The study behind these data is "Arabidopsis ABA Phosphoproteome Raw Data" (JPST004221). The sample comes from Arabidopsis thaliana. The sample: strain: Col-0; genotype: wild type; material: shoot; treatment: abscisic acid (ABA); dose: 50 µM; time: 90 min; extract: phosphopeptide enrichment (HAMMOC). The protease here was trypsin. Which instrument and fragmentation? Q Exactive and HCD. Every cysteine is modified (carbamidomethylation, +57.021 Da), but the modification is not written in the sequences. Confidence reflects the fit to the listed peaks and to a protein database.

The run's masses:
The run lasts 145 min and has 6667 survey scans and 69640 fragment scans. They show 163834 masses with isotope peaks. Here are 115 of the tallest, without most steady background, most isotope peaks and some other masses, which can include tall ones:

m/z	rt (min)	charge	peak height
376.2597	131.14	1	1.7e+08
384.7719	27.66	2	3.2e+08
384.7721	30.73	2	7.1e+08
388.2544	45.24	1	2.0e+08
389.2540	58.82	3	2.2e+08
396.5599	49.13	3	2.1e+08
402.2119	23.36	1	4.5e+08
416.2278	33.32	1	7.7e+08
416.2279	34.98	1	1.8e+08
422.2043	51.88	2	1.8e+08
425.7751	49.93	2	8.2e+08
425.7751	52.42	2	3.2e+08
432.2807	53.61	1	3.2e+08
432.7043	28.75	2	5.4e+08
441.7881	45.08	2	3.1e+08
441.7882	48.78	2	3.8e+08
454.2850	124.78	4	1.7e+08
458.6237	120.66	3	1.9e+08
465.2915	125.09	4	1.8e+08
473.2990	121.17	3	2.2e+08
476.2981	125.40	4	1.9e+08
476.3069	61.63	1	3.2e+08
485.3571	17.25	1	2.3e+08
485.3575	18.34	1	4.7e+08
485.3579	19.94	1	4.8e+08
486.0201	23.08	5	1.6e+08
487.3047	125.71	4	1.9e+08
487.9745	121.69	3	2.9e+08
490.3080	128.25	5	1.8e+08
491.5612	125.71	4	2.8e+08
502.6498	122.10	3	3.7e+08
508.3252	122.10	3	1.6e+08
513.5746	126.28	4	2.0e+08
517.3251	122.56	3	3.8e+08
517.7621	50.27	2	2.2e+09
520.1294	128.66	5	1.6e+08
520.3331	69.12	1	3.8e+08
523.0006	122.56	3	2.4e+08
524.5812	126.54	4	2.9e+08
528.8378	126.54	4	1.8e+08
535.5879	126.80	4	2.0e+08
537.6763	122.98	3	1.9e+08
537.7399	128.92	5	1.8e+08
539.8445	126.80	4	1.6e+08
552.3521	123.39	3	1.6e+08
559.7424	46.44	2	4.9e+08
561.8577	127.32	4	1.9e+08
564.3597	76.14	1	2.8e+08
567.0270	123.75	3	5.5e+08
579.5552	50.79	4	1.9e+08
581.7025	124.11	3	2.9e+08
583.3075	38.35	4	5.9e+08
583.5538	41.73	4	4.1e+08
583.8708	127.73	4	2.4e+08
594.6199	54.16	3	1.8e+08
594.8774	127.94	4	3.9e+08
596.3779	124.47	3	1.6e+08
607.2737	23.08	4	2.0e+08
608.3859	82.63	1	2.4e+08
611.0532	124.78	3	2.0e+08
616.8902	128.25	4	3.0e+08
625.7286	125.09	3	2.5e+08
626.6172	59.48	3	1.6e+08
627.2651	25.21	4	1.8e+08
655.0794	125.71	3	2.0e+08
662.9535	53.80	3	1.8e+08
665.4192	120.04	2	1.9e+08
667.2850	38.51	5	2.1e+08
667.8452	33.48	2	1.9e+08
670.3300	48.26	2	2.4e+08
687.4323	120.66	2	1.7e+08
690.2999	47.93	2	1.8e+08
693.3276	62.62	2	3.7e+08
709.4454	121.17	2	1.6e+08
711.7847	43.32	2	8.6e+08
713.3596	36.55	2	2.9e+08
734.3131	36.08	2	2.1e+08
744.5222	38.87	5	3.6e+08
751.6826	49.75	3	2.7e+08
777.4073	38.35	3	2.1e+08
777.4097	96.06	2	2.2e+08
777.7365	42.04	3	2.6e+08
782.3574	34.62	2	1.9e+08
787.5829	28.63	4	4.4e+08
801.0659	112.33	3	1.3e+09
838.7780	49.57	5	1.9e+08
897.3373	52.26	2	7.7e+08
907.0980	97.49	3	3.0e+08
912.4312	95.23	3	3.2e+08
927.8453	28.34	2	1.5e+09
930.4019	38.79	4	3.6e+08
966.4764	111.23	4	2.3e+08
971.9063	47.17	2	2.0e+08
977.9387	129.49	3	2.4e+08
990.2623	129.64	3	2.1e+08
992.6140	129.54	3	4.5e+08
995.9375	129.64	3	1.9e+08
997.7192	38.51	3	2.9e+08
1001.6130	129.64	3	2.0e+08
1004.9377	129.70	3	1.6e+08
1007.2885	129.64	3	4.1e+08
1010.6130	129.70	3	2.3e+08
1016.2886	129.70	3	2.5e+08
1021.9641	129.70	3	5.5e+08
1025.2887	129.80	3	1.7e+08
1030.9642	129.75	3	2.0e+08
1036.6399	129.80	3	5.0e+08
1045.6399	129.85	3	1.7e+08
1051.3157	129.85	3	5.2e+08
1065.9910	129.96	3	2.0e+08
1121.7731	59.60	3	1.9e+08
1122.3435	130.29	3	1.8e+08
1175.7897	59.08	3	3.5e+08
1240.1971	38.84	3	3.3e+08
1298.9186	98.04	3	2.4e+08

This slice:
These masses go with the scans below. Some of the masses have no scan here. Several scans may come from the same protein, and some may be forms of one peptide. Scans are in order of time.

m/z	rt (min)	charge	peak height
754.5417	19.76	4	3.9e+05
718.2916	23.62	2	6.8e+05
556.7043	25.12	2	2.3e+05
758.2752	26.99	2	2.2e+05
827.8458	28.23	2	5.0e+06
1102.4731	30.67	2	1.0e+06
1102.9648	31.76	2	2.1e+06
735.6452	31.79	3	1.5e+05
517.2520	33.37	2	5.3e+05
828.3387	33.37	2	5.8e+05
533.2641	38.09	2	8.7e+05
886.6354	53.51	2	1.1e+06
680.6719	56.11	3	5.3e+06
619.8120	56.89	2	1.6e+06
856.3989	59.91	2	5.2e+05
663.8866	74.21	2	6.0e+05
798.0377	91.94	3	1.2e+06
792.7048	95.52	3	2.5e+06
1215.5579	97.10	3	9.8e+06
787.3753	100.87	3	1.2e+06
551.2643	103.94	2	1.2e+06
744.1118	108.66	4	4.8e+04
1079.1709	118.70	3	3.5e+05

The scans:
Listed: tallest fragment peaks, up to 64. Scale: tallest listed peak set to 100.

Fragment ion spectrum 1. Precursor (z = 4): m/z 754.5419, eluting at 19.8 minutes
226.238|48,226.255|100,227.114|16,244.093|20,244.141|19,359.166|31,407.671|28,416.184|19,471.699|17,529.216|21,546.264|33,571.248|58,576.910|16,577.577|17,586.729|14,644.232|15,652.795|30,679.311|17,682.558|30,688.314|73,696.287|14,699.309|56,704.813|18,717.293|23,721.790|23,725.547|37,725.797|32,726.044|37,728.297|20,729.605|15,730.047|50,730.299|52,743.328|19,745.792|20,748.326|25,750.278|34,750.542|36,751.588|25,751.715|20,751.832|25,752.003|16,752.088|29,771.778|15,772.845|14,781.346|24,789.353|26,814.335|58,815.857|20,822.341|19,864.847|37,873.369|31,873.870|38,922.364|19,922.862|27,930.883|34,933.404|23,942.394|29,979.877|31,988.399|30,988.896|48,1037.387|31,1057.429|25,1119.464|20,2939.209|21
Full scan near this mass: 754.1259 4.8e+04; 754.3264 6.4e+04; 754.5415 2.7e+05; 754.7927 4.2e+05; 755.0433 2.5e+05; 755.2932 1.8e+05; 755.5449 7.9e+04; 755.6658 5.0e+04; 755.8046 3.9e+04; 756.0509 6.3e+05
Peak annotations:
546.264 y(4)
789.353 y(7)
933.404 y(9)
1119.464 y(11)
652.795 y(13)²⁺
688.314 y(14)²⁺
781.346 y(16)²⁺
864.847 y(17)²⁺
922.364 y(18)²⁺
979.877 y(19)²⁺
1037.387 y(20)²⁺
244.141 b(2)
359.166 b(3)
571.248 b(5)
699.309 b(6)
814.335 b(7)
407.671 b(7)²⁺
942.394 b(8)
471.699 b(8)²⁺
1057.429 b(9)
529.216 b(9)²⁺
586.729 b(10)²⁺
644.232 b(11)²⁺
679.311 y(14)-H2O²⁺
815.857 y(17)-H3PO4²⁺
873.369 y(18)-H3PO4²⁺
930.883 y(19)-H3PO4²⁺
988.399 y(20)-H3PO4²⁺
227.114 b(2)-NH3
771.778 b(14)-H3PO4²⁺
730.047 parent-H3PO4⁴⁺
750.278 parent-NH3⁴⁺
244.093 internal-DQ
730.299 parent-H3PO4⁴⁺ 13C
873.870 y(18)-H3PO4²⁺ 13C
922.862 y(18)²⁺ 13C
988.896 y(20)-H3PO4²⁺ 13C
Best match: SRDPDQDQDDDS(+79.97)GEAGKADGSGGENQER - 99%

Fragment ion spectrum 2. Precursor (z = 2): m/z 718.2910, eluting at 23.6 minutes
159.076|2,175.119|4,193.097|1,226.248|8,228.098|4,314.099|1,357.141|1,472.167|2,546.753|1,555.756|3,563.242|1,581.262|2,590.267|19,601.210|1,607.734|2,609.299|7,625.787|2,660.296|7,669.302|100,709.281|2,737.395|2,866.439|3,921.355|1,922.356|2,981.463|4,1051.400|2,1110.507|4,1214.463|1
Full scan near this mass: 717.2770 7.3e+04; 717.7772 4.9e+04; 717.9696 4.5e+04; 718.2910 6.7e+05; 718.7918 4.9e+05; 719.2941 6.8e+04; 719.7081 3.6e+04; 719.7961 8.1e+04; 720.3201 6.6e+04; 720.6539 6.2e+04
Peak annotations:
175.119 y(1)
609.299 y(5)
737.395 y(6)
866.439 y(7)
981.463 y(8)
1110.507 y(9)
555.756 y(9)²⁺
159.076 b(2)
546.753 y(9)-H2O²⁺
590.267 y(10)-H3PO4²⁺
625.787 y(11)-H3PO4²⁺
228.098 b(3)-H3PO4
357.141 b(4)-H3PO4
472.167 b(5)-H3PO4
601.210 b(6)-H3PO4
669.302 parent-H3PO4²⁺
709.281 parent-H2O²⁺
Best match: SAS(+79.97)EDEKGTFER - 99%

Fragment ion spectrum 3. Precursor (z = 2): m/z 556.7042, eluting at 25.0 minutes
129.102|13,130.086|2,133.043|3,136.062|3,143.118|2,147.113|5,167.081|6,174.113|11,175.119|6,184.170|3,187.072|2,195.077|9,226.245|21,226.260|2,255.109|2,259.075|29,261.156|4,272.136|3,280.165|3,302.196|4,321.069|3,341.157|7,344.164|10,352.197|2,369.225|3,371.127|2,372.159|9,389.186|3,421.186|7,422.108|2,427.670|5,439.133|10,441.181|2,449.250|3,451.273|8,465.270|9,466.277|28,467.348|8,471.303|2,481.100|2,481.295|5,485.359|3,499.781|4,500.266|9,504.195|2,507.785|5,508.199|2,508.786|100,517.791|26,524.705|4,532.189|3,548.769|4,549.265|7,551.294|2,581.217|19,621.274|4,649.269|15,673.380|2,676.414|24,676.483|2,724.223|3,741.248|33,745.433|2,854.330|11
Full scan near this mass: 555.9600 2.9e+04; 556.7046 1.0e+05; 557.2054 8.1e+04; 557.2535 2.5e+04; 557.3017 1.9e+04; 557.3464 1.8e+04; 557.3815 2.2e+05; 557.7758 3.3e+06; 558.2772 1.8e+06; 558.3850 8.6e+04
Peak annotations:
147.113 y(1)
261.156 y(2)
421.186 y(3)
581.217 y(4)
741.248 y(5)
371.127 y(5)²⁺
854.330 y(6)
427.670 y(6)²⁺
259.075 b(2)
372.159 b(3)
532.189 b(4)
129.102 y(1)-H2O
130.086 y(1)-NH3
724.223 y(5)-NH3
195.077 b(2)-CH4SO
344.164 a(3)
504.195 a(4)
524.705 parent-CH4SO²⁺
481.100 internal-CCC
133.043 immonium C(cam)
Best match: (-17.03)-QM(+15.99)ICCCNK - 99%

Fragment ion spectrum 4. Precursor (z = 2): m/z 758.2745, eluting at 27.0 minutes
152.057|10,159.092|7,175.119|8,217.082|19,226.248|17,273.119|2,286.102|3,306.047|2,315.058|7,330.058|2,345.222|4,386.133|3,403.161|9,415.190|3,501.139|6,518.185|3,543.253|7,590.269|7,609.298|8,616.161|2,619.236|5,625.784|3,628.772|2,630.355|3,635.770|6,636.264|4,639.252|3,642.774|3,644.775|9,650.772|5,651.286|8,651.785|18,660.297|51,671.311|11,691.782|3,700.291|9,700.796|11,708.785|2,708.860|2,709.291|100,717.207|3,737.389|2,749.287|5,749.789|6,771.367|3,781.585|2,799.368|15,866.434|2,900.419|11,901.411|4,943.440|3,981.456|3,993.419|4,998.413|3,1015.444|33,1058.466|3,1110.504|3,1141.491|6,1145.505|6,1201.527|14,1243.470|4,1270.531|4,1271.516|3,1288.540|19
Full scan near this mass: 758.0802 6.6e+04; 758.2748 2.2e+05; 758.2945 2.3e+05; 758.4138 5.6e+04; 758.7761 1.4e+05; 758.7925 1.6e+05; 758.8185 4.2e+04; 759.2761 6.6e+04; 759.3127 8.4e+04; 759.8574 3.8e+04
Compared with scan 2, this peptide measures about 79.97 Da heavier. Recurring here: that scan's y(1), y(5), y(6), y(7), y(8) and y(9).
Peak annotations:
175.119 y(1)
609.298 y(5)
737.389 y(6)
866.434 y(7)
981.456 y(8)
1110.504 y(9)
639.252 y(10)²⁺
590.269 y(10)-H3PO4²⁺
625.784 y(11)-H3PO4²⁺
1243.470 b(11)-H3PO4
709.291 parent-H3PO4²⁺
Best match: S(+79.97)AS(+79.97)EDEKGTFER - 99%

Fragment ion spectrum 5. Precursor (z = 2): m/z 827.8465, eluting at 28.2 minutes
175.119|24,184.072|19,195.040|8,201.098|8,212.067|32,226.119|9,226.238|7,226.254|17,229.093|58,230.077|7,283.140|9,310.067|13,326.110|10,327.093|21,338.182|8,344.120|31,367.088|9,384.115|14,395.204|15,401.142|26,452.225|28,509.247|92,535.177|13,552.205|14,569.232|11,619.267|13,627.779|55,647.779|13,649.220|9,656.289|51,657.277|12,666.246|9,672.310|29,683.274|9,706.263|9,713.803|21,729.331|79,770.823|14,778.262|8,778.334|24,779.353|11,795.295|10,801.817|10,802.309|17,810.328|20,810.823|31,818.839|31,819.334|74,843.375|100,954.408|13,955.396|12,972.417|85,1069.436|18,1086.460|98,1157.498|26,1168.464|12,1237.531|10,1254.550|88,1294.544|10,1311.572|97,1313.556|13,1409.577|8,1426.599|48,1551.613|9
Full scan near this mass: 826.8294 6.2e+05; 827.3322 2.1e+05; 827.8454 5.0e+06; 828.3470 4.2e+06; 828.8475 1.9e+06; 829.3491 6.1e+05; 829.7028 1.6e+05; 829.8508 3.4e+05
Peak annotations:
175.119 y(1)
338.182 y(2)
395.204 y(3)
452.225 y(4)
509.247 y(5)
672.310 y(6)
729.331 y(7)
843.375 y(8)
972.417 y(9)
1086.460 y(10)
1157.498 y(11)
1254.550 y(12)
627.779 y(12)²⁺
1311.572 y(13)
656.289 y(13)²⁺
1426.599 y(14)
713.803 y(14)²⁺
770.823 y(15)²⁺
229.093 b(2)
344.120 b(3)
401.142 b(4)
569.232 b(6)
683.274 b(7)
954.408 y(9)-H2O
955.396 y(9)-NH3
1069.436 y(10)-NH3
1237.531 y(12)-NH3
619.267 y(12)-NH3²⁺
1294.544 y(13)-NH3
647.779 y(13)-NH3²⁺
1409.577 y(14)-NH3
212.067 b(2)-NH3
326.110 b(3)-H2O
327.093 b(3)-NH3
384.115 b(4)-NH3
552.205 b(6)-NH3
666.246 b(7)-NH3
795.295 b(8)-NH3
201.098 a(2)
818.839 parent-H2O²⁺
819.334 parent-NH3²⁺
226.119 internal-GPA
230.077 internal-ND
283.140 internal-PAN
Best match: NNDGPANENGYGGGYR - 99%

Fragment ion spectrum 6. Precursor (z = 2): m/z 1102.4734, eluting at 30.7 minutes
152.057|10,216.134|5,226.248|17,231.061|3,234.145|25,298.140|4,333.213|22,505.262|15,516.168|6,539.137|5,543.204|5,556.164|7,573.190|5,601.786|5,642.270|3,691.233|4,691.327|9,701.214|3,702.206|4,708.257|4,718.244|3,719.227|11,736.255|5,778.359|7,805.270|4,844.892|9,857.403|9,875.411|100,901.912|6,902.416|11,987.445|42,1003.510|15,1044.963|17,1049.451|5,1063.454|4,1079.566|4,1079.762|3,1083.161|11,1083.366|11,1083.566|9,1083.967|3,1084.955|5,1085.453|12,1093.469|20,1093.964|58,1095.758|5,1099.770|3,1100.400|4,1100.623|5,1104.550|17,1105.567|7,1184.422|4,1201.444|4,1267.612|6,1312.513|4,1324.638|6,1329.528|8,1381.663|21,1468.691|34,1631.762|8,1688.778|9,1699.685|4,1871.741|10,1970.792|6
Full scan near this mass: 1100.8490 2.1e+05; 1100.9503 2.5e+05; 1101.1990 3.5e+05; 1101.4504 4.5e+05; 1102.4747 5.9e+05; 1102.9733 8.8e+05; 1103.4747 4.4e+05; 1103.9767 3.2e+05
Peak annotations:
234.145 y(2)
333.213 y(3)
505.262 y(5)
691.327 y(7)
778.359 y(8)
875.411 y(9)
1003.510 y(10)
1104.550 y(11)
1267.612 y(12)
1324.638 y(13)
1381.663 y(14)
1468.691 y(15)
1631.762 y(16)
1688.778 y(17)
844.892 y(17)²⁺
901.912 y(18)²⁺
987.445 y(20)²⁺
1044.963 y(21)²⁺
231.061 b(2)
516.168 b(5)
573.190 b(6)
736.255 b(7)
1100.400 b(11)
1201.444 b(12)
1329.528 b(13)
1699.685 b(17)
1871.741 b(19)
1970.792 b(20)
216.134 y(2)-H2O
857.403 y(9)-H2O
556.164 b(6)-NH3
718.244 b(7)-H2O
719.227 b(7)-NH3
805.270 b(8)-H2O
1083.366 b(11)-NH3
1184.422 b(12)-NH3
1312.513 b(13)-NH3
708.257 a(7)
1093.469 parent-H2O²⁺
1093.964 parent-NH3²⁺
543.204 internal-PSGEGD
902.416 y(18)²⁺ 13C
Best match: DDGNNGYSGGYTKPSGEGDVSK - 99%

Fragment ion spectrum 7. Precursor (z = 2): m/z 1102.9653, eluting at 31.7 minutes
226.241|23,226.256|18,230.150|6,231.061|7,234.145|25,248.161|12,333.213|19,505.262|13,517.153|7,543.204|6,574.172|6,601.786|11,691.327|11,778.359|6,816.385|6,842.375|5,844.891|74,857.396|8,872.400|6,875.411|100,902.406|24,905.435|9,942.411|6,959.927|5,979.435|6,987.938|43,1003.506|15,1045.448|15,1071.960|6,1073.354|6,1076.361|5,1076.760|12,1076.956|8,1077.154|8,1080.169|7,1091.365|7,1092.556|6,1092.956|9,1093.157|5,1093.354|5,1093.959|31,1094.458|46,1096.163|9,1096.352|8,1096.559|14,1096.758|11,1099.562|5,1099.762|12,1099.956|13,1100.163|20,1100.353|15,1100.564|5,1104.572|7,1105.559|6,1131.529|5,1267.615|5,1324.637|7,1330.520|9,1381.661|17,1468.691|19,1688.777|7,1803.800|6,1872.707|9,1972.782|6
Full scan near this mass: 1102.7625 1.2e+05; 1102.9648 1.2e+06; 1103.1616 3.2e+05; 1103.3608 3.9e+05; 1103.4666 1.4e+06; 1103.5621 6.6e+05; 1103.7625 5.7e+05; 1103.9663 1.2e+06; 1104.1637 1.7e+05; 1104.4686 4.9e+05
Compared with scan 6, this peptide measures about 0.98 Da heavier. Recurring here: that scan's y(9), y(10), y(12), y(13), y(14), y(15), y(17) and y(17)²⁺. Shifted by that mass, divided by the ion's charge: that scan's b(5) to 517.153, b(6) to 574.172, b(13) to 1330.520, b(19) to 1872.707, y(18)²⁺ to 902.406.
Peak annotations:
234.145 y(2)
333.213 y(3)
505.262 y(5)
691.327 y(7)
778.359 y(8)
875.411 y(9)
1003.506 y(10)
1267.615 y(12)
1324.637 y(13)
1381.661 y(14)
1468.691 y(15)
816.385 y(16)²⁺
1688.777 y(17)
844.891 y(17)²⁺
1803.800 y(18)
902.406 y(18)²⁺
987.938 y(20)²⁺
1045.448 y(21)²⁺
231.061 b(2)
517.153 b(5)
574.172 b(6)
1330.520 b(13)
1872.707 b(19)
857.396 y(9)-H2O
1093.959 parent-H2O²⁺
1094.458 parent-NH3²⁺
230.150 internal-TK
543.204 internal-PSGEGD
Best match: DDGNN(+0.98)GYSGGYTKPSGEGDVSK - 99%

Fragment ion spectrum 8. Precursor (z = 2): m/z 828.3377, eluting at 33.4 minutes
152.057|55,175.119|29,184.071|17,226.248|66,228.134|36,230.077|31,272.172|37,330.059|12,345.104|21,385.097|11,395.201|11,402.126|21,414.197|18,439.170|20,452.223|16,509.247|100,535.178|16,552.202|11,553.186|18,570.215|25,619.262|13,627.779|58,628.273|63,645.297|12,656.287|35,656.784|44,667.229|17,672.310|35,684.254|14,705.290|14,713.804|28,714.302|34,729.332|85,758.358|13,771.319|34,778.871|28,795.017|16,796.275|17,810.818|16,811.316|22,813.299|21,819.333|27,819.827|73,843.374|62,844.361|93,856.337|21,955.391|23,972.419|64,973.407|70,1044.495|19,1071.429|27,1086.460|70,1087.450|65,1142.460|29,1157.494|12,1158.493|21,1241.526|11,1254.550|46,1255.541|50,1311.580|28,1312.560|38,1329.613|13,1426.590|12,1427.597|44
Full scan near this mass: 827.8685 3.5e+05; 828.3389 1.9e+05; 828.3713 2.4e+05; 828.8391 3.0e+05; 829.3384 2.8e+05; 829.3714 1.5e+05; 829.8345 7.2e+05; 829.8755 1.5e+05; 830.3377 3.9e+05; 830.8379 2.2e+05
Against scan 5, this peptide measures about 0.98 Da heavier. Shared peaks include scan 5's y(10), y(11), y(12), y(12)²⁺, y(13), y(13)²⁺, y(14) and y(14)²⁺. Shifted by that mass: that scan's b(2) to 230.077, b(3) to 345.104, b(4) to 402.126, b(6) to 570.215, b(7) to 684.254.
Peak annotations:
175.119 y(1)
395.201 y(3)
452.223 y(4)
509.247 y(5)
672.310 y(6)
729.332 y(7)
843.374 y(8)
972.419 y(9)
1086.460 y(10)
1157.494 y(11)
1254.550 y(12)
627.779 y(12)²⁺
1311.580 y(13)
656.287 y(13)²⁺
1426.590 y(14)
713.804 y(14)²⁺
771.319 y(15)²⁺
230.077 b(2)
345.104 b(3)
402.126 b(4)
570.215 b(6)
684.254 b(7)
813.299 b(8)
955.391 y(9)-NH3
619.262 y(12)-NH3²⁺
705.290 y(14)-NH3²⁺
385.097 b(4)-NH3
552.202 b(6)-H2O
553.186 b(6)-NH3
667.229 b(7)-NH3
796.275 b(8)-NH3
819.333 parent-H2O²⁺
819.827 parent-NH3²⁺
656.784 y(13)²⁺ 13C
714.302 y(14)²⁺ 13C
Best match: NN(+0.98)DGPANENGYGGGYR - 65%; else N(+0.98)NDGPANENGYGGGYR - 30%
The site of the modification is ambiguous.

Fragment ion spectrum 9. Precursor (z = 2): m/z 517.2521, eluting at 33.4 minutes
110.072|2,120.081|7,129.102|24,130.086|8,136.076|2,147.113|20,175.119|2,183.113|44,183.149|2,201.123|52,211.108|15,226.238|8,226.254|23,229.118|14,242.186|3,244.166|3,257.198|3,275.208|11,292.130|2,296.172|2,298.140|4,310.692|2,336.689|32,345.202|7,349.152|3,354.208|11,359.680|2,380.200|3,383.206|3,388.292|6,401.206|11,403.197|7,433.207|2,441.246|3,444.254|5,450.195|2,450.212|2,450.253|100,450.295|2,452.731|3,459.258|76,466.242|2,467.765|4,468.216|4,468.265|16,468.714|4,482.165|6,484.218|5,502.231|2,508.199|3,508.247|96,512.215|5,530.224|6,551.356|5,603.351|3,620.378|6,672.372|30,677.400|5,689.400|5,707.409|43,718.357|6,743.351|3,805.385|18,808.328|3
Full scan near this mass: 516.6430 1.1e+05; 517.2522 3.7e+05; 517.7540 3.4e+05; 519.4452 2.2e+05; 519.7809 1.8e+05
Peak annotations:
147.113 y(1)
275.208 y(2)
388.292 y(3)
551.356 y(4)
718.357 y(5)
359.680 y(5)²⁺
805.385 y(6)
403.197 y(6)²⁺
452.731 y(7)²⁺
229.118 b(2)
129.102 y(1)-H2O
130.086 y(1)-NH3
257.198 y(2)-H2O
620.378 y(5)-H3PO4
310.692 y(5)-H3PO4²⁺
707.409 y(6)-H3PO4
354.208 y(6)-H3PO4²⁺
211.108 b(2)-H2O
298.140 b(3)-H2O
201.123 a(2)
468.265 parent-H3PO4²⁺
508.247 parent-H2O²⁺
242.186 internal-LK
136.076 immonium Y
Best match: EVSS(+79.97)YLKK - 99%

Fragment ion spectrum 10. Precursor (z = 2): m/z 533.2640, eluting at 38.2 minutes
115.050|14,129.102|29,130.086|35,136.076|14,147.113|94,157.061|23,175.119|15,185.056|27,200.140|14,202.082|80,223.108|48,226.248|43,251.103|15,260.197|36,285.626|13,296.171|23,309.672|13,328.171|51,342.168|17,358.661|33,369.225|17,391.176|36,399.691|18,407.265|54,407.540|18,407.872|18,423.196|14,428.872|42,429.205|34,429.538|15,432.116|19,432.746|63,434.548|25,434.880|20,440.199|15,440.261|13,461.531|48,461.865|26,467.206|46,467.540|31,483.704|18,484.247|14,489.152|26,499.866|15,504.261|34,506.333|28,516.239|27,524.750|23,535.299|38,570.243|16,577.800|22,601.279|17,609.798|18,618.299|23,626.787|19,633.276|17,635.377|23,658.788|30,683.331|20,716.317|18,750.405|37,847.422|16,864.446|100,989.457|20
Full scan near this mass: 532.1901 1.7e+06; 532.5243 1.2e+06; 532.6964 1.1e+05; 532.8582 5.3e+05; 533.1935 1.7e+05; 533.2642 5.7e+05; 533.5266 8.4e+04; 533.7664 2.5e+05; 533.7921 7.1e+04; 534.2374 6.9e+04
Peak annotations:
147.113 y(1)
260.197 y(2)
407.265 y(3)
506.333 y(4)
635.377 y(5)
750.405 y(6)
864.446 y(7)
202.082 b(2)
129.102 y(1)-H2O
130.086 y(1)-NH3
847.422 y(7)-NH3
185.056 b(2)-NH3
524.750 parent-NH3²⁺
Best match: SNNDEVFIK - 99%

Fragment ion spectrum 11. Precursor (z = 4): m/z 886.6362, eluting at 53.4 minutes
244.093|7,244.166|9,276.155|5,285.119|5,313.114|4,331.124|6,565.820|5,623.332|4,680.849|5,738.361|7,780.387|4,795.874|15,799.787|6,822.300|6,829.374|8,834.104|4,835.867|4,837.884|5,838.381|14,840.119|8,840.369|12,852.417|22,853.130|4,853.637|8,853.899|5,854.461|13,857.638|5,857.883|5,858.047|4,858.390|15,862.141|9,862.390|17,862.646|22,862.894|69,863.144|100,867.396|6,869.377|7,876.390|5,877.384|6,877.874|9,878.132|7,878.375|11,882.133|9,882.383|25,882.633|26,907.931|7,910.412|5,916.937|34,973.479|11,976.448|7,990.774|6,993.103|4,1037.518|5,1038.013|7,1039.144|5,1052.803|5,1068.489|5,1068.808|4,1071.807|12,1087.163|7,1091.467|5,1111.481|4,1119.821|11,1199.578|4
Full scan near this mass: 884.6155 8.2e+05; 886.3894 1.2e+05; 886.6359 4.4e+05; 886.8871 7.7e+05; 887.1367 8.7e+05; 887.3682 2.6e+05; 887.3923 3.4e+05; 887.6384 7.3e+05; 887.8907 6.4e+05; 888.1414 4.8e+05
Peak annotations:
244.166 y(2)
565.820 y(9)²⁺
623.332 y(10)²⁺
680.849 y(11)²⁺
738.361 y(12)²⁺
795.874 y(13)²⁺
852.417 y(14)²⁺
916.937 y(15)²⁺
973.479 y(16)²⁺
1037.518 y(17)²⁺
990.774 y(24)³⁺
1052.803 y(26)³⁺
1071.807 y(27)³⁺
1119.821 y(29)³⁺
840.119 y(29)⁴⁺
244.093 b(3)
331.124 b(4)
799.787 b(15)²⁺
907.931 y(15)-H2O²⁺
313.114 b(4)-H2O
862.141 parent-H3PO4⁴⁺
882.133 parent-H2O⁴⁺
882.383 parent-NH3⁴⁺
840.369 y(29)⁴⁺ 13C
862.390 parent-H3PO4⁴⁺ 13C
862.646 parent-H3PO4⁴⁺ 13C2
862.894 parent-H3PO4⁴⁺ 13C3
882.633 parent-NH3⁴⁺ 13C
1038.013 y(17)²⁺ 13C
Best match: ADGSGGENQERS(+79.97)SDQIELDDDDFQETRPKPK - 45%; else ADGSGGENQERSS(+79.97)DQIELDDDDFQETRPKPK - 40%; else ADGS(+79.97)GGENQERSSDQIELDDDDFQETRPKPK - 15%
The site of the modification is ambiguous.

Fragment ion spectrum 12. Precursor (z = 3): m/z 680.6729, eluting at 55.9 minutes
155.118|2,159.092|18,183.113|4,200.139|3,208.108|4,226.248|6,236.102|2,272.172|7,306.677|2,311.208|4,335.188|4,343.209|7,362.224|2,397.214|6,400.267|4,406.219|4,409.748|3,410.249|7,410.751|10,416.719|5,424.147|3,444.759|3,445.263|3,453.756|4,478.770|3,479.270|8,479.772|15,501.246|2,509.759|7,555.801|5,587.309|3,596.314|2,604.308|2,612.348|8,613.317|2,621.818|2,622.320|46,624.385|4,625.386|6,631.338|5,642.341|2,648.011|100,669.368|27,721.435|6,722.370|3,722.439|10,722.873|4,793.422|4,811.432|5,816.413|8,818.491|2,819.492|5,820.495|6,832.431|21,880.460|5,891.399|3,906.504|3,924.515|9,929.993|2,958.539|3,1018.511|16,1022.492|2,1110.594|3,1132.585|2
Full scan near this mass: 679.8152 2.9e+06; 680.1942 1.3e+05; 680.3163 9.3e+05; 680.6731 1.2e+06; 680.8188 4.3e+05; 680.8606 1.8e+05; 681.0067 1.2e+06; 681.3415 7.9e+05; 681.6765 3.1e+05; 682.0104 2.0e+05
Peak annotations:
400.267 y(3)
612.348 y(5)
306.677 y(5)²⁺
669.368 y(6)
335.188 y(6)²⁺
832.431 y(7)
416.719 y(7)²⁺
1018.511 y(8)
509.759 y(8)²⁺
722.370 y(12)²⁺
816.413 y(14)²⁺
880.460 y(15)²⁺
587.309 y(15)³⁺
929.993 y(16)²⁺
1022.492 b(9)
501.246 y(8)-NH3²⁺
183.113 b(2)-H3PO4
311.208 b(3)-H3PO4
811.432 b(8)-H3PO4
891.399 b(8)-H2O
406.219 b(8)-H3PO4²⁺
924.515 b(9)-H3PO4
1110.594 b(10)-H3PO4
555.801 b(10)-H3PO4²⁺
648.011 parent-H3PO4³⁺
159.092 immonium W
722.873 y(12)²⁺ 13C
Best match: T(+79.97)VKSTPQSIWYGPDRPK - 99%

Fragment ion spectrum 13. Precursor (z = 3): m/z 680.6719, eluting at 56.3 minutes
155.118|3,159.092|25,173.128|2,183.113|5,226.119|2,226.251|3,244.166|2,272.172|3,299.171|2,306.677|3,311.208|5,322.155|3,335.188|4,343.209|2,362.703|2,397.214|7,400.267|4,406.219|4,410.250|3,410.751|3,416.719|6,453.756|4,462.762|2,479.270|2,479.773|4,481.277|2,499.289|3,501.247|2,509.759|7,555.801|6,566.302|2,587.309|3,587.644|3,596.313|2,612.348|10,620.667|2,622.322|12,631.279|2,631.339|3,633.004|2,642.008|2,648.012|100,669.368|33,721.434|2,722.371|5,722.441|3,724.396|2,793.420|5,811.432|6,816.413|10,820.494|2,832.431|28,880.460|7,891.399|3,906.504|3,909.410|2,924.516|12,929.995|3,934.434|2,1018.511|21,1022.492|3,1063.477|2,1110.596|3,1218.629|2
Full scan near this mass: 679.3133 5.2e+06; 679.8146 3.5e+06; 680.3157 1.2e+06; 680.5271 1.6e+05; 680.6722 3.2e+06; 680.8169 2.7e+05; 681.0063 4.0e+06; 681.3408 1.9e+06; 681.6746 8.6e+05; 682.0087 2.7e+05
Same precursor as scan 12 and at about the same time. Recurring here: scan 12's y(7)²⁺, y(8), y(8)²⁺, y(12)²⁺, y(14)²⁺, y(15)²⁺, y(15)³⁺ and y(16)²⁺.
Peak annotations:
244.166 y(2)
400.267 y(3)
612.348 y(5)
306.677 y(5)²⁺
669.368 y(6)
335.188 y(6)²⁺
832.431 y(7)
416.719 y(7)²⁺
1018.511 y(8)
509.759 y(8)²⁺
566.302 y(9)²⁺
1218.629 y(10)
722.371 y(12)²⁺
816.413 y(14)²⁺
880.460 y(15)²⁺
587.309 y(15)³⁺
929.995 y(16)²⁺
909.410 b(8)
1022.492 b(9)
501.247 y(8)-NH3²⁺
183.113 b(2)-H3PO4
311.208 b(3)-H3PO4
499.289 b(5)-H3PO4
724.396 b(7)-H3PO4
362.703 b(7)-H3PO4²⁺
811.432 b(8)-H3PO4
891.399 b(8)-H2O
406.219 b(8)-H3PO4²⁺
924.516 b(9)-H3PO4
462.762 b(9)-H3PO4²⁺
1110.596 b(10)-H3PO4
555.801 b(10)-H3PO4²⁺
648.012 parent-H3PO4³⁺
226.119 internal-PQ
159.092 immonium W
587.644 y(15)³⁺ 13C
Best match: T(+79.97)VKSTPQSIWYGPDRPK - 99%

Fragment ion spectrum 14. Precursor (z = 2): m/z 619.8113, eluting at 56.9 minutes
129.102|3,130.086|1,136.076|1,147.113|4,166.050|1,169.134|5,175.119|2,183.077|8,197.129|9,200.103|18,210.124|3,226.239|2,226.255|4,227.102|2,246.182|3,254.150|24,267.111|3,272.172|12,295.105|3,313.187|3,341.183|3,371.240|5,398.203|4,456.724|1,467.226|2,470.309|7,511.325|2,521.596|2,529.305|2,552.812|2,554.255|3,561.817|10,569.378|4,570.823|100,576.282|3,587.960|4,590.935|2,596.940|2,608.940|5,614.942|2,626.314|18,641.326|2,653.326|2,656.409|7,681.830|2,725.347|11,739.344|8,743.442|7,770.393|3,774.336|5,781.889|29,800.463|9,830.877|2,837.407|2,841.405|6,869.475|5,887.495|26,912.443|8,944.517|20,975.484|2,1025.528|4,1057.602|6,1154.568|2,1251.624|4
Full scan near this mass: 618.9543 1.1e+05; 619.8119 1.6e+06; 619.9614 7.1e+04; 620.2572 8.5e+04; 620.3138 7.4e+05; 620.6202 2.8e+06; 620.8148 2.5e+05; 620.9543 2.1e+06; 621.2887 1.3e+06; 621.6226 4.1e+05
Peak annotations:
175.119 y(1)
272.172 y(2)
371.240 y(3)
470.309 y(4)
569.378 y(5)
656.409 y(6)
743.442 y(7)
800.463 y(8)
887.495 y(9)
944.517 y(10)
1057.602 y(11)
529.305 y(11)²⁺
295.105 b(2)
197.129 b(2)-H3PO4
254.150 b(3)-H3PO4
341.183 b(4)-H3PO4
398.203 b(5)-H3PO4
869.475 b(10)-H3PO4
267.111 a(2)
570.823 parent-H3PO4²⁺
Best match: T(+79.97)LGSGSSVVVPR - 99%

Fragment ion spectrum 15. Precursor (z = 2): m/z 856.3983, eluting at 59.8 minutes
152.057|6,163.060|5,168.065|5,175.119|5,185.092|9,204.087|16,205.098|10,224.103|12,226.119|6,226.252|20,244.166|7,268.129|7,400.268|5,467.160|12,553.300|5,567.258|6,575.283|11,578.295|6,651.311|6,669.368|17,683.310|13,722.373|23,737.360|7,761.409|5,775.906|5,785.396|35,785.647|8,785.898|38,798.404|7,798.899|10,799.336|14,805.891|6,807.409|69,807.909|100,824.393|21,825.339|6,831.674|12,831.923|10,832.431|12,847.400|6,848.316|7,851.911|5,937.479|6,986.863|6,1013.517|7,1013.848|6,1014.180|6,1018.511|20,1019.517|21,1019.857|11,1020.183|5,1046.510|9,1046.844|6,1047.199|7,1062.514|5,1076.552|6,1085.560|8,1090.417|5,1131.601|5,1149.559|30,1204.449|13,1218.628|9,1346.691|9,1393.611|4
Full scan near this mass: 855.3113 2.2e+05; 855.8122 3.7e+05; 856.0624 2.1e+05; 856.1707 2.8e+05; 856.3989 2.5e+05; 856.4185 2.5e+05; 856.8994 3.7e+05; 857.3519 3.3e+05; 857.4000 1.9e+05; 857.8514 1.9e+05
Against scan 13, the neutral mass is about 328.21 Da lighter. The peaks in common include scan 13's y(2), y(3), y(6), y(7), y(8), y(10) and y(12)²⁺.
Peak annotations:
244.166 y(2)
400.268 y(3)
669.368 y(6)
832.431 y(7)
1018.511 y(8)
1131.601 y(9)
1218.628 y(10)
1346.691 y(11)
722.373 y(12)²⁺
268.129 b(3)-H3PO4
807.409 parent-H3PO4²⁺
807.909 parent-H3PO4²⁺ 13C
1019.517 y(8) 13C
Best match: S(+79.97)TPQSIWYGPDRPK - 75%; else ST(+79.97)PQSIWYGPDRPK - 20%
The site of the modification is ambiguous.

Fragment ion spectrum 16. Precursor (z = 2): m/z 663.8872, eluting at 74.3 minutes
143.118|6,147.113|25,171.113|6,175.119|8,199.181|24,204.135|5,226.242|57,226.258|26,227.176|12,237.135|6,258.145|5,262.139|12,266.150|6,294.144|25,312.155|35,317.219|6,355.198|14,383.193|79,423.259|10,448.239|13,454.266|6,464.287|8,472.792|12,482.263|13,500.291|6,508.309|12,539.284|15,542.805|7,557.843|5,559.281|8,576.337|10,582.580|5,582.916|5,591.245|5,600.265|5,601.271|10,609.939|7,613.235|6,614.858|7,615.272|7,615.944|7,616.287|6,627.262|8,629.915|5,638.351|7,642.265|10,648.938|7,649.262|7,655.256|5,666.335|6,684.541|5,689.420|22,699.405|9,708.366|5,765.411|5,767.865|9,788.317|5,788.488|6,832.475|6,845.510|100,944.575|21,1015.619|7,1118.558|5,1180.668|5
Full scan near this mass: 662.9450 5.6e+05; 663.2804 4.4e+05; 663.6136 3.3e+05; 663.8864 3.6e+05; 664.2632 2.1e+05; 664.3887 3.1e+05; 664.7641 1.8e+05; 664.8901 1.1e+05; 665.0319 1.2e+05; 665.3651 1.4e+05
Peak annotations:
147.113 y(1)
262.139 y(2)
448.239 y(4)
576.337 y(5)
689.420 y(6)
788.488 y(7)
845.510 y(8)
423.259 y(8)²⁺
944.575 y(9)
472.792 y(9)²⁺
1015.619 y(10)
508.309 y(10)²⁺
557.843 y(11)²⁺
312.155 b(3)
383.193 b(4)
482.263 b(5)
539.284 b(6)
638.351 b(7)
1180.668 b(12)
464.287 y(9)-NH3²⁺
294.144 b(3)-H2O
355.198 a(4)
454.266 a(5)
143.118 internal-VA-CO
171.113 internal-VA
Best match: (-17.03)-QTVAVGVIKSVDK - 99%

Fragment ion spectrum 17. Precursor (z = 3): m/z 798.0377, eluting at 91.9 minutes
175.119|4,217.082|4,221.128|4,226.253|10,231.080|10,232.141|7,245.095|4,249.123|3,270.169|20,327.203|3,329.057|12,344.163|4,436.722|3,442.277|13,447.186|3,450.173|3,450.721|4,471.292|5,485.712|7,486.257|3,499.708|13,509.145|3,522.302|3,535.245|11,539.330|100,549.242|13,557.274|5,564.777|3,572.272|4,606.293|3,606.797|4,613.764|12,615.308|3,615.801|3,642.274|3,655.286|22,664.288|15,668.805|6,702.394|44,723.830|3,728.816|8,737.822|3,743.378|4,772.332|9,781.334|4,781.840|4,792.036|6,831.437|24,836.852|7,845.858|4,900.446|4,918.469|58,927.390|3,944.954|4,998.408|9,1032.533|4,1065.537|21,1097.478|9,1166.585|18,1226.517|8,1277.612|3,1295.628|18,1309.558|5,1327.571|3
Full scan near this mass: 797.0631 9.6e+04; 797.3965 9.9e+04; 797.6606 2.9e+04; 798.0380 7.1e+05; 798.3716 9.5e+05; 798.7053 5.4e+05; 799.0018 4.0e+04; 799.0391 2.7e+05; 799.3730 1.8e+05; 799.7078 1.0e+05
Peak annotations:
175.119 y(1)
232.141 y(2)
442.277 y(4)
539.330 y(5)
270.169 y(5)²⁺
702.394 y(6)
831.437 y(7)
918.469 y(8)
1065.537 y(9)
1166.585 y(10)
1295.628 y(11)
1032.533 y(18)²⁺
329.057 b(2)
450.173 b(7)²⁺
998.408 b(8)
499.708 b(8)²⁺
1097.478 b(9)
549.242 b(9)²⁺
1226.517 b(10)
613.764 b(10)²⁺
1327.571 b(11)
664.288 b(11)²⁺
737.822 b(12)²⁺
781.334 b(13)²⁺
845.858 b(14)²⁺
927.390 b(15)²⁺
522.302 y(5)-NH3
1277.612 y(11)-H2O
231.080 b(2)-H3PO4
509.145 b(4)-H2O
557.274 b(5)-H3PO4
450.721 b(8)-H3PO4²⁺
564.777 b(10)-H3PO4²⁺
1309.558 b(11)-H2O
655.286 b(11)-H2O²⁺
728.816 b(12)-H2O²⁺
772.332 b(13)-H2O²⁺
836.852 b(14)-H2O²⁺
792.036 parent-H2O³⁺
217.082 internal-SE
221.128 internal-TF-CO
245.095 internal-PM(+15.99)
249.123 internal-TF
327.203 internal-PTK
344.163 internal-PM(+15.99)V
572.272 internal-PM(+15.99)VVE
781.840 b(13)²⁺ 13C
Best match: M(+15.99)T(+79.97)PTKPM(+15.99)VVETFSEYPPLGR - 99%

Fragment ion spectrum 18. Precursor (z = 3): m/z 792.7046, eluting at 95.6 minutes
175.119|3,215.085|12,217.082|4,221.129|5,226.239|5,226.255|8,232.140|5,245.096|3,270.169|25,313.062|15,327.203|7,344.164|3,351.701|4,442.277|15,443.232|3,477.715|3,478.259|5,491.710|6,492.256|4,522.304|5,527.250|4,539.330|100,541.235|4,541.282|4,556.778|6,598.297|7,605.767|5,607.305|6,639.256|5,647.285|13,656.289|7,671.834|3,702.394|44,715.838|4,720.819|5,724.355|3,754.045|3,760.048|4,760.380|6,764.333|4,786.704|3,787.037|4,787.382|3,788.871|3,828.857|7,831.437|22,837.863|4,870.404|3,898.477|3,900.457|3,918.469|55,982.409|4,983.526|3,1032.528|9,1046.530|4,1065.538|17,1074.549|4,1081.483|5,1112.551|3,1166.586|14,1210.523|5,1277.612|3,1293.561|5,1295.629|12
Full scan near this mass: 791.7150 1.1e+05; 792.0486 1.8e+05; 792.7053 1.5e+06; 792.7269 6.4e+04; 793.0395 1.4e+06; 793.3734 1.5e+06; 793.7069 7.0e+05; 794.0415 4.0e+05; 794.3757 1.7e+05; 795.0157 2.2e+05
Compared with scan 17, the neutral mass is about 16.00 Da lighter. Shared peaks include that scan's y(5)²⁺, y(6), y(7), y(8), y(9), y(10), y(11) and y(18)²⁺. Shifted by that mass, divided by the ion's charge: that scan's b(2) to 313.062, b(8) to 982.409, b(8)²⁺ to 491.710, b(9) to 1081.483, b(10) to 1210.523.
Peak annotations:
175.119 y(1)
232.140 y(2)
442.277 y(4)
539.330 y(5)
270.169 y(5)²⁺
702.394 y(6)
351.701 y(6)²⁺
831.437 y(7)
918.469 y(8)
1065.538 y(9)
1166.586 y(10)
1295.629 y(11)
1032.528 y(18)²⁺
313.062 b(2)
639.256 b(5)
982.409 b(8)
491.710 b(8)²⁺
1081.483 b(9)
1210.523 b(10)
605.767 b(10)²⁺
656.289 b(11)²⁺
837.863 b(14)²⁺
522.304 y(5)-NH3
900.457 y(8)-H2O
1277.612 y(11)-H2O
215.085 b(2)-H3PO4
541.282 b(5)-H3PO4
492.256 b(9)-H3PO4²⁺
1112.551 b(10)-H3PO4
556.778 b(10)-H3PO4²⁺
1293.561 b(11)-H2O
607.305 b(11)-H3PO4²⁺
647.285 b(11)-H2O²⁺
720.819 b(12)-H2O²⁺
724.355 b(13)-H3PO4²⁺
764.333 b(13)-H2O²⁺
788.871 b(14)-H3PO4²⁺
828.857 b(14)-H2O²⁺
870.404 b(15)-H3PO4²⁺
760.048 parent-H3PO4³⁺
786.704 parent-H2O³⁺
787.037 parent-NH3³⁺
217.082 internal-SE
245.096 internal-PM(+15.99)
327.203 internal-PTK
344.164 internal-PM(+15.99)V
443.232 internal-PM(+15.99)VV
760.380 parent-H3PO4³⁺ 13C
Best match: MT(+79.97)PTKPM(+15.99)VVETFSEYPPLGR - 99%

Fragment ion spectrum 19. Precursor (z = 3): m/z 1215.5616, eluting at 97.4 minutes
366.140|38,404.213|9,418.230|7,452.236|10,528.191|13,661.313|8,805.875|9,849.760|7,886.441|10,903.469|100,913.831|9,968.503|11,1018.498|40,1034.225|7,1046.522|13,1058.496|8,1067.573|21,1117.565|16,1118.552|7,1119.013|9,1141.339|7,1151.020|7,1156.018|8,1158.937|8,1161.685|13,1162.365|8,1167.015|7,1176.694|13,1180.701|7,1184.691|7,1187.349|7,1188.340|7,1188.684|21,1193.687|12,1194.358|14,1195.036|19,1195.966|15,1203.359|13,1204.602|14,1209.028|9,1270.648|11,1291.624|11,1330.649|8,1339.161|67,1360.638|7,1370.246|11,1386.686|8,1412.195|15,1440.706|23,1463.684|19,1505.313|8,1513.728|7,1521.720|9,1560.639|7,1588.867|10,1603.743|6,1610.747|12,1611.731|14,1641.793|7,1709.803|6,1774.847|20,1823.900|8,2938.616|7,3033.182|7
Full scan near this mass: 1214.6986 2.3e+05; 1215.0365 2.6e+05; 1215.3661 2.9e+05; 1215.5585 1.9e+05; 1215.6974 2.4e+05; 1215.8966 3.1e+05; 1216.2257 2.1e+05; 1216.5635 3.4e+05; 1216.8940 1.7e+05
Peak annotations: none
Best match: unassigned

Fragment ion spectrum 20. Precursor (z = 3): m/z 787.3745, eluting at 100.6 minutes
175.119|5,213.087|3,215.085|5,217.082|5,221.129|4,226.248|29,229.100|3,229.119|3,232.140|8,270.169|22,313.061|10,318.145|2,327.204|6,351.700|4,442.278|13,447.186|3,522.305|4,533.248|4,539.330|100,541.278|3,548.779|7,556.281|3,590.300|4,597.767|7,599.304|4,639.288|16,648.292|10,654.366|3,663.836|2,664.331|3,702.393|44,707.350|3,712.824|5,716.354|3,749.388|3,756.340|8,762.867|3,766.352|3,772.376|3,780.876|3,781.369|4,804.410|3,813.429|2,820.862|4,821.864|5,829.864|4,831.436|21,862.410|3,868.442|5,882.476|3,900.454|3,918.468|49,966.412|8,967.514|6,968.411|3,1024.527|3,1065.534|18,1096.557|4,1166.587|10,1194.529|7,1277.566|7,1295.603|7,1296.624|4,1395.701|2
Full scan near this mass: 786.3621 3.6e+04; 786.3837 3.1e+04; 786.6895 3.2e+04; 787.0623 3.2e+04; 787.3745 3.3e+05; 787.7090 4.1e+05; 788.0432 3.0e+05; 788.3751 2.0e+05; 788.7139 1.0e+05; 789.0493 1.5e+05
Against scan 18, this peptide measures about 15.99 Da lighter. Recurring here: that scan's y(5), y(5)²⁺, y(6), y(6)²⁺, y(7), y(8), y(9) and y(10). Moved by the same mass, divided by the ion's charge: that scan's b(8) to 966.412, b(10) to 1194.529, b(10)²⁺ to 597.767, b(11)²⁺ to 648.292, b(14)²⁺ to 829.864.
Peak annotations:
175.119 y(1)
232.140 y(2)
442.278 y(4)
539.330 y(5)
270.169 y(5)²⁺
702.393 y(6)
351.700 y(6)²⁺
831.436 y(7)
918.468 y(8)
1065.534 y(9)
1166.587 y(10)
1024.527 y(18)²⁺
313.061 b(2)
966.412 b(8)
533.248 b(9)²⁺
1194.529 b(10)
597.767 b(10)²⁺
648.292 b(11)²⁺
829.864 b(14)²⁺
522.305 y(5)-NH3
813.429 y(7)-H2O
900.454 y(8)-H2O
215.085 b(2)-H3PO4
541.278 b(5)-H3PO4
868.442 b(8)-H3PO4
967.514 b(9)-H3PO4
1096.557 b(10)-H3PO4
548.779 b(10)-H3PO4²⁺
1277.566 b(11)-H2O
599.304 b(11)-H3PO4²⁺
639.288 b(11)-H2O²⁺
712.824 b(12)-H2O²⁺
716.354 b(13)-H3PO4²⁺
756.340 b(13)-H2O²⁺
780.876 b(14)-H3PO4²⁺
820.862 b(14)-H2O²⁺
862.410 b(15)-H3PO4²⁺
781.369 parent-H2O³⁺
217.082 internal-SE
229.100 internal-PM
229.119 internal-VE
327.204 internal-PTK
556.281 internal-PMVVE
654.366 internal-PTKPMV
Best match: MT(+79.97)PTKPMVVETFSEYPPLGR - 98%

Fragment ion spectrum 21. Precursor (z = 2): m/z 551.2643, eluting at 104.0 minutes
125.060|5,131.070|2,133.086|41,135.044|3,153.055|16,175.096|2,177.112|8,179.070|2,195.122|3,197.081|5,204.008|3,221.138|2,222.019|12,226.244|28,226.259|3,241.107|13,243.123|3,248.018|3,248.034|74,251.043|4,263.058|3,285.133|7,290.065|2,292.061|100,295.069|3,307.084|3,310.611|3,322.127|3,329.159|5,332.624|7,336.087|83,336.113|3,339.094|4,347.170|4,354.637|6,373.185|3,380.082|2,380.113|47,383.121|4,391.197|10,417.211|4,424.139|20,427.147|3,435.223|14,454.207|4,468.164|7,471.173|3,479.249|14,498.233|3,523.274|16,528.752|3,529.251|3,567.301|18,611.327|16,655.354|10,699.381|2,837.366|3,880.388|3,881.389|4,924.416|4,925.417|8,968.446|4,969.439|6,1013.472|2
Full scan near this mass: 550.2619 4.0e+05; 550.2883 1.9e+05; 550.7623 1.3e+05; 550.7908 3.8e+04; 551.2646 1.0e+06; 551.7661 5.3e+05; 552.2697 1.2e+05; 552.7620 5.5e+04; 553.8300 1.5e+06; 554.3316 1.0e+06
Peak annotations: none
Best match: no peptide assigned

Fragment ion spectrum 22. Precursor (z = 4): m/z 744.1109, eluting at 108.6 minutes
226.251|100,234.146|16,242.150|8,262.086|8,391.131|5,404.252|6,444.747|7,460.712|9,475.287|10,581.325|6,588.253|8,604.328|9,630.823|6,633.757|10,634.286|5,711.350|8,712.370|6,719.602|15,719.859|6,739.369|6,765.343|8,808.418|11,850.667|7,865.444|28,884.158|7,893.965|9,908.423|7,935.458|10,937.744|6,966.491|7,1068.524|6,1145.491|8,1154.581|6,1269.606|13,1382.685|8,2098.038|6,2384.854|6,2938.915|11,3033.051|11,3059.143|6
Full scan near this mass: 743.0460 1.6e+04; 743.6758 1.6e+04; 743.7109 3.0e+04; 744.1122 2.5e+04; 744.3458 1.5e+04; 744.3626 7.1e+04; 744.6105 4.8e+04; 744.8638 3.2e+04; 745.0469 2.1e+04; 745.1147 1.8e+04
Peak annotations:
234.146 y(2)
404.252 y(4)
475.287 y(5)
604.328 y(6)
808.418 y(8)
865.444 y(9)
966.491 y(10)
1154.581 y(12)
1269.606 y(13)
1382.685 y(14)
262.086 b(2)
634.286 b(6)
242.150 internal-AGI
Best match: NM(+15.99)ITGTSQADCAVLIIDSTTGGFEAGISK - 90%

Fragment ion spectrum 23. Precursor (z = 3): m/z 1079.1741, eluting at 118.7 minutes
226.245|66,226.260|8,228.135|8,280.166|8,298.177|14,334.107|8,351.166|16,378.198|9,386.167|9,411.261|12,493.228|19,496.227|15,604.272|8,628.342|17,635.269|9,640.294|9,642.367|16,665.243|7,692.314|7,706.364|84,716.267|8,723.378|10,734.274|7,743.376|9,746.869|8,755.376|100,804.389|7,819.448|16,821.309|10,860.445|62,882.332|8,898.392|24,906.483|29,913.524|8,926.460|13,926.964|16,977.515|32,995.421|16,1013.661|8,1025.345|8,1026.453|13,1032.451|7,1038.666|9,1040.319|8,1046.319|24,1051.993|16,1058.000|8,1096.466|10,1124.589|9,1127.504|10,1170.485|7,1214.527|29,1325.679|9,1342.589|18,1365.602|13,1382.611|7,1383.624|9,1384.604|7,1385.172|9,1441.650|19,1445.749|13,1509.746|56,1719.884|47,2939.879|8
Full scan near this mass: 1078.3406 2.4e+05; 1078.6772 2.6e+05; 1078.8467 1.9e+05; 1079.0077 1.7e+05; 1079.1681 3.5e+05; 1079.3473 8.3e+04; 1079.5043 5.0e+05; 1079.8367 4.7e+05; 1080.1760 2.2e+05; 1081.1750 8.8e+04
Peak annotations:
496.227 y(4)
706.364 y(6)
819.448 y(7)
906.483 y(8)
977.515 y(9)
1124.589 y(10)
1509.746 y(14)
755.376 y(14)²⁺
1719.884 y(16)
860.445 y(16)²⁺
1385.172 y(27)²⁺
642.367 y(6)-CH4SO
913.524 y(9)-CH4SO
1445.749 y(14)-CH4SO
723.378 y(14)-CH4SO²⁺
746.869 y(14)-NH3²⁺
734.274 b(7)-H2O
821.309 b(8)-H2O
280.166 internal-SLP-H2O
298.177 internal-SLP
386.167 internal-PSSN
411.261 internal-SLPL
604.272 internal-PSSNFA
Best match: (+42.01)-AVSS(+79.97)PTSSSSSSESLPLPSSNFASLPIMAM(+15.99)K - 75%; else (+42.01)-AVS(+79.97)SPTSSSSSSESLPLPSSNFASLPIM(+15.99)AMK - 5%; else (+42.01)-AVS(+79.97)SPTSSSSSSESLPLPSSNFASLPIMAM(+15.99)K - 5%; else anything else - 15%
The site of the modification is ambiguous.

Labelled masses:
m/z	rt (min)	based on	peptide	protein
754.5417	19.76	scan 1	SRDPDQDQDDDS(+79.97)GEAGKADGSGGENQER	SCC3
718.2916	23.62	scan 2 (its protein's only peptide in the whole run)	SAS(+79.97)EDEKGTFER	DDT domain-containing protein (Q9FNM6) (rests on one peptide)
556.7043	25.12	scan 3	(-17.03)-QM(+15.99)ICCCNK	A1
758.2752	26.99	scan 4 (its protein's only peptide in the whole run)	S(+79.97)AS(+79.97)EDEKGTFER	DDT domain-containing protein (Q9FNM6) (rests on one peptide)
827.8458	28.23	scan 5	NNDGPANENGYGGGYR	RGGB
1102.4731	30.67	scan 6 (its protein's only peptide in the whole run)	DDGNNGYSGGYTKPSGEGDVSK	RGGA (rests on one peptide)
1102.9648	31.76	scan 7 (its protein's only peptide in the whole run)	DDGNN(+0.98)GYSGGYTKPSGEGDVSK	RGGA (rests on one peptide)
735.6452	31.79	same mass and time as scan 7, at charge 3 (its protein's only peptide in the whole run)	DDGNN(+0.98)GYSGGYTKPSGEGDVSK	RGGA (rests on one peptide)
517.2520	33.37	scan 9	EVSS(+79.97)YLKK	A1
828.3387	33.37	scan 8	NN(+0.98)DGPANENGYGGGYR (site uncertain)	RGGB
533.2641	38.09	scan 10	SNNDEVFIK	RGGB
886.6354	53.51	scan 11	ADGSGGENQERS(+79.97)SDQIELDDDDFQETRPKPK (site uncertain)	SCC3
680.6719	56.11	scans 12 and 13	T(+79.97)VKSTPQSIWYGPDRPK	LHCB2.4 (or a close relative)
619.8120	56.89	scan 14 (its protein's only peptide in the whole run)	T(+79.97)LGSGSSVVVPR	UEV1C (rests on one peptide)
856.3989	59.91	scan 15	S(+79.97)TPQSIWYGPDRPK (site uncertain)	LHCB2.4 (or a close relative)
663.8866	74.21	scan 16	(-17.03)-QTVAVGVIKSVDK	A1
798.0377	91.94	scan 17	M(+15.99)T(+79.97)PTKPM(+15.99)VVETFSEYPPLGR	A1
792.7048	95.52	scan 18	MT(+79.97)PTKPM(+15.99)VVETFSEYPPLGR	A1
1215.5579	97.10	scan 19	no label	-
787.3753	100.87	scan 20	MT(+79.97)PTKPMVVETFSEYPPLGR	A1
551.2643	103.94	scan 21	no label	-
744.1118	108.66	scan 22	NM(+15.99)ITGTSQADCAVLIIDSTTGGFEAGISK	A1
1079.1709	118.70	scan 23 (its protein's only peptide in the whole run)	(+42.01)-AVSS(+79.97)PTSSSSSSESLPLPSSNFASLPIMAM(+15.99)K (site uncertain)	At2g47680 (rests on one peptide)

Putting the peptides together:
- Scans 1 and 11: 2 peptides of Sister-chromatid cohesion protein 3 (SCC3, O82265). These scans cover residues 11-58 of its 1098 residues.
- Scans 3, 9, 16, 17, 18, 20 and 22: 5 peptides of Elongation factor 1-alpha 1 (A1, P0DH99). These scans cover residues 101-129, 147-154, 173-180, 392-411 and 419-431 of its 449 residues.
- Scans 5, 8 and 10: 2 peptides of RGG repeats nuclear RNA binding protein B (RGGB, O23593). These scans cover residues 84-99 and 258-266 of its 360 residues.
- Scans 12, 13 and 15: 2 peptides of Chlorophyll a-b binding protein 2.4, chloroplastic (LHCB2.4, Q9XF87). These scans cover residues 41-57 of its 266 residues. Each could also come from a close relative.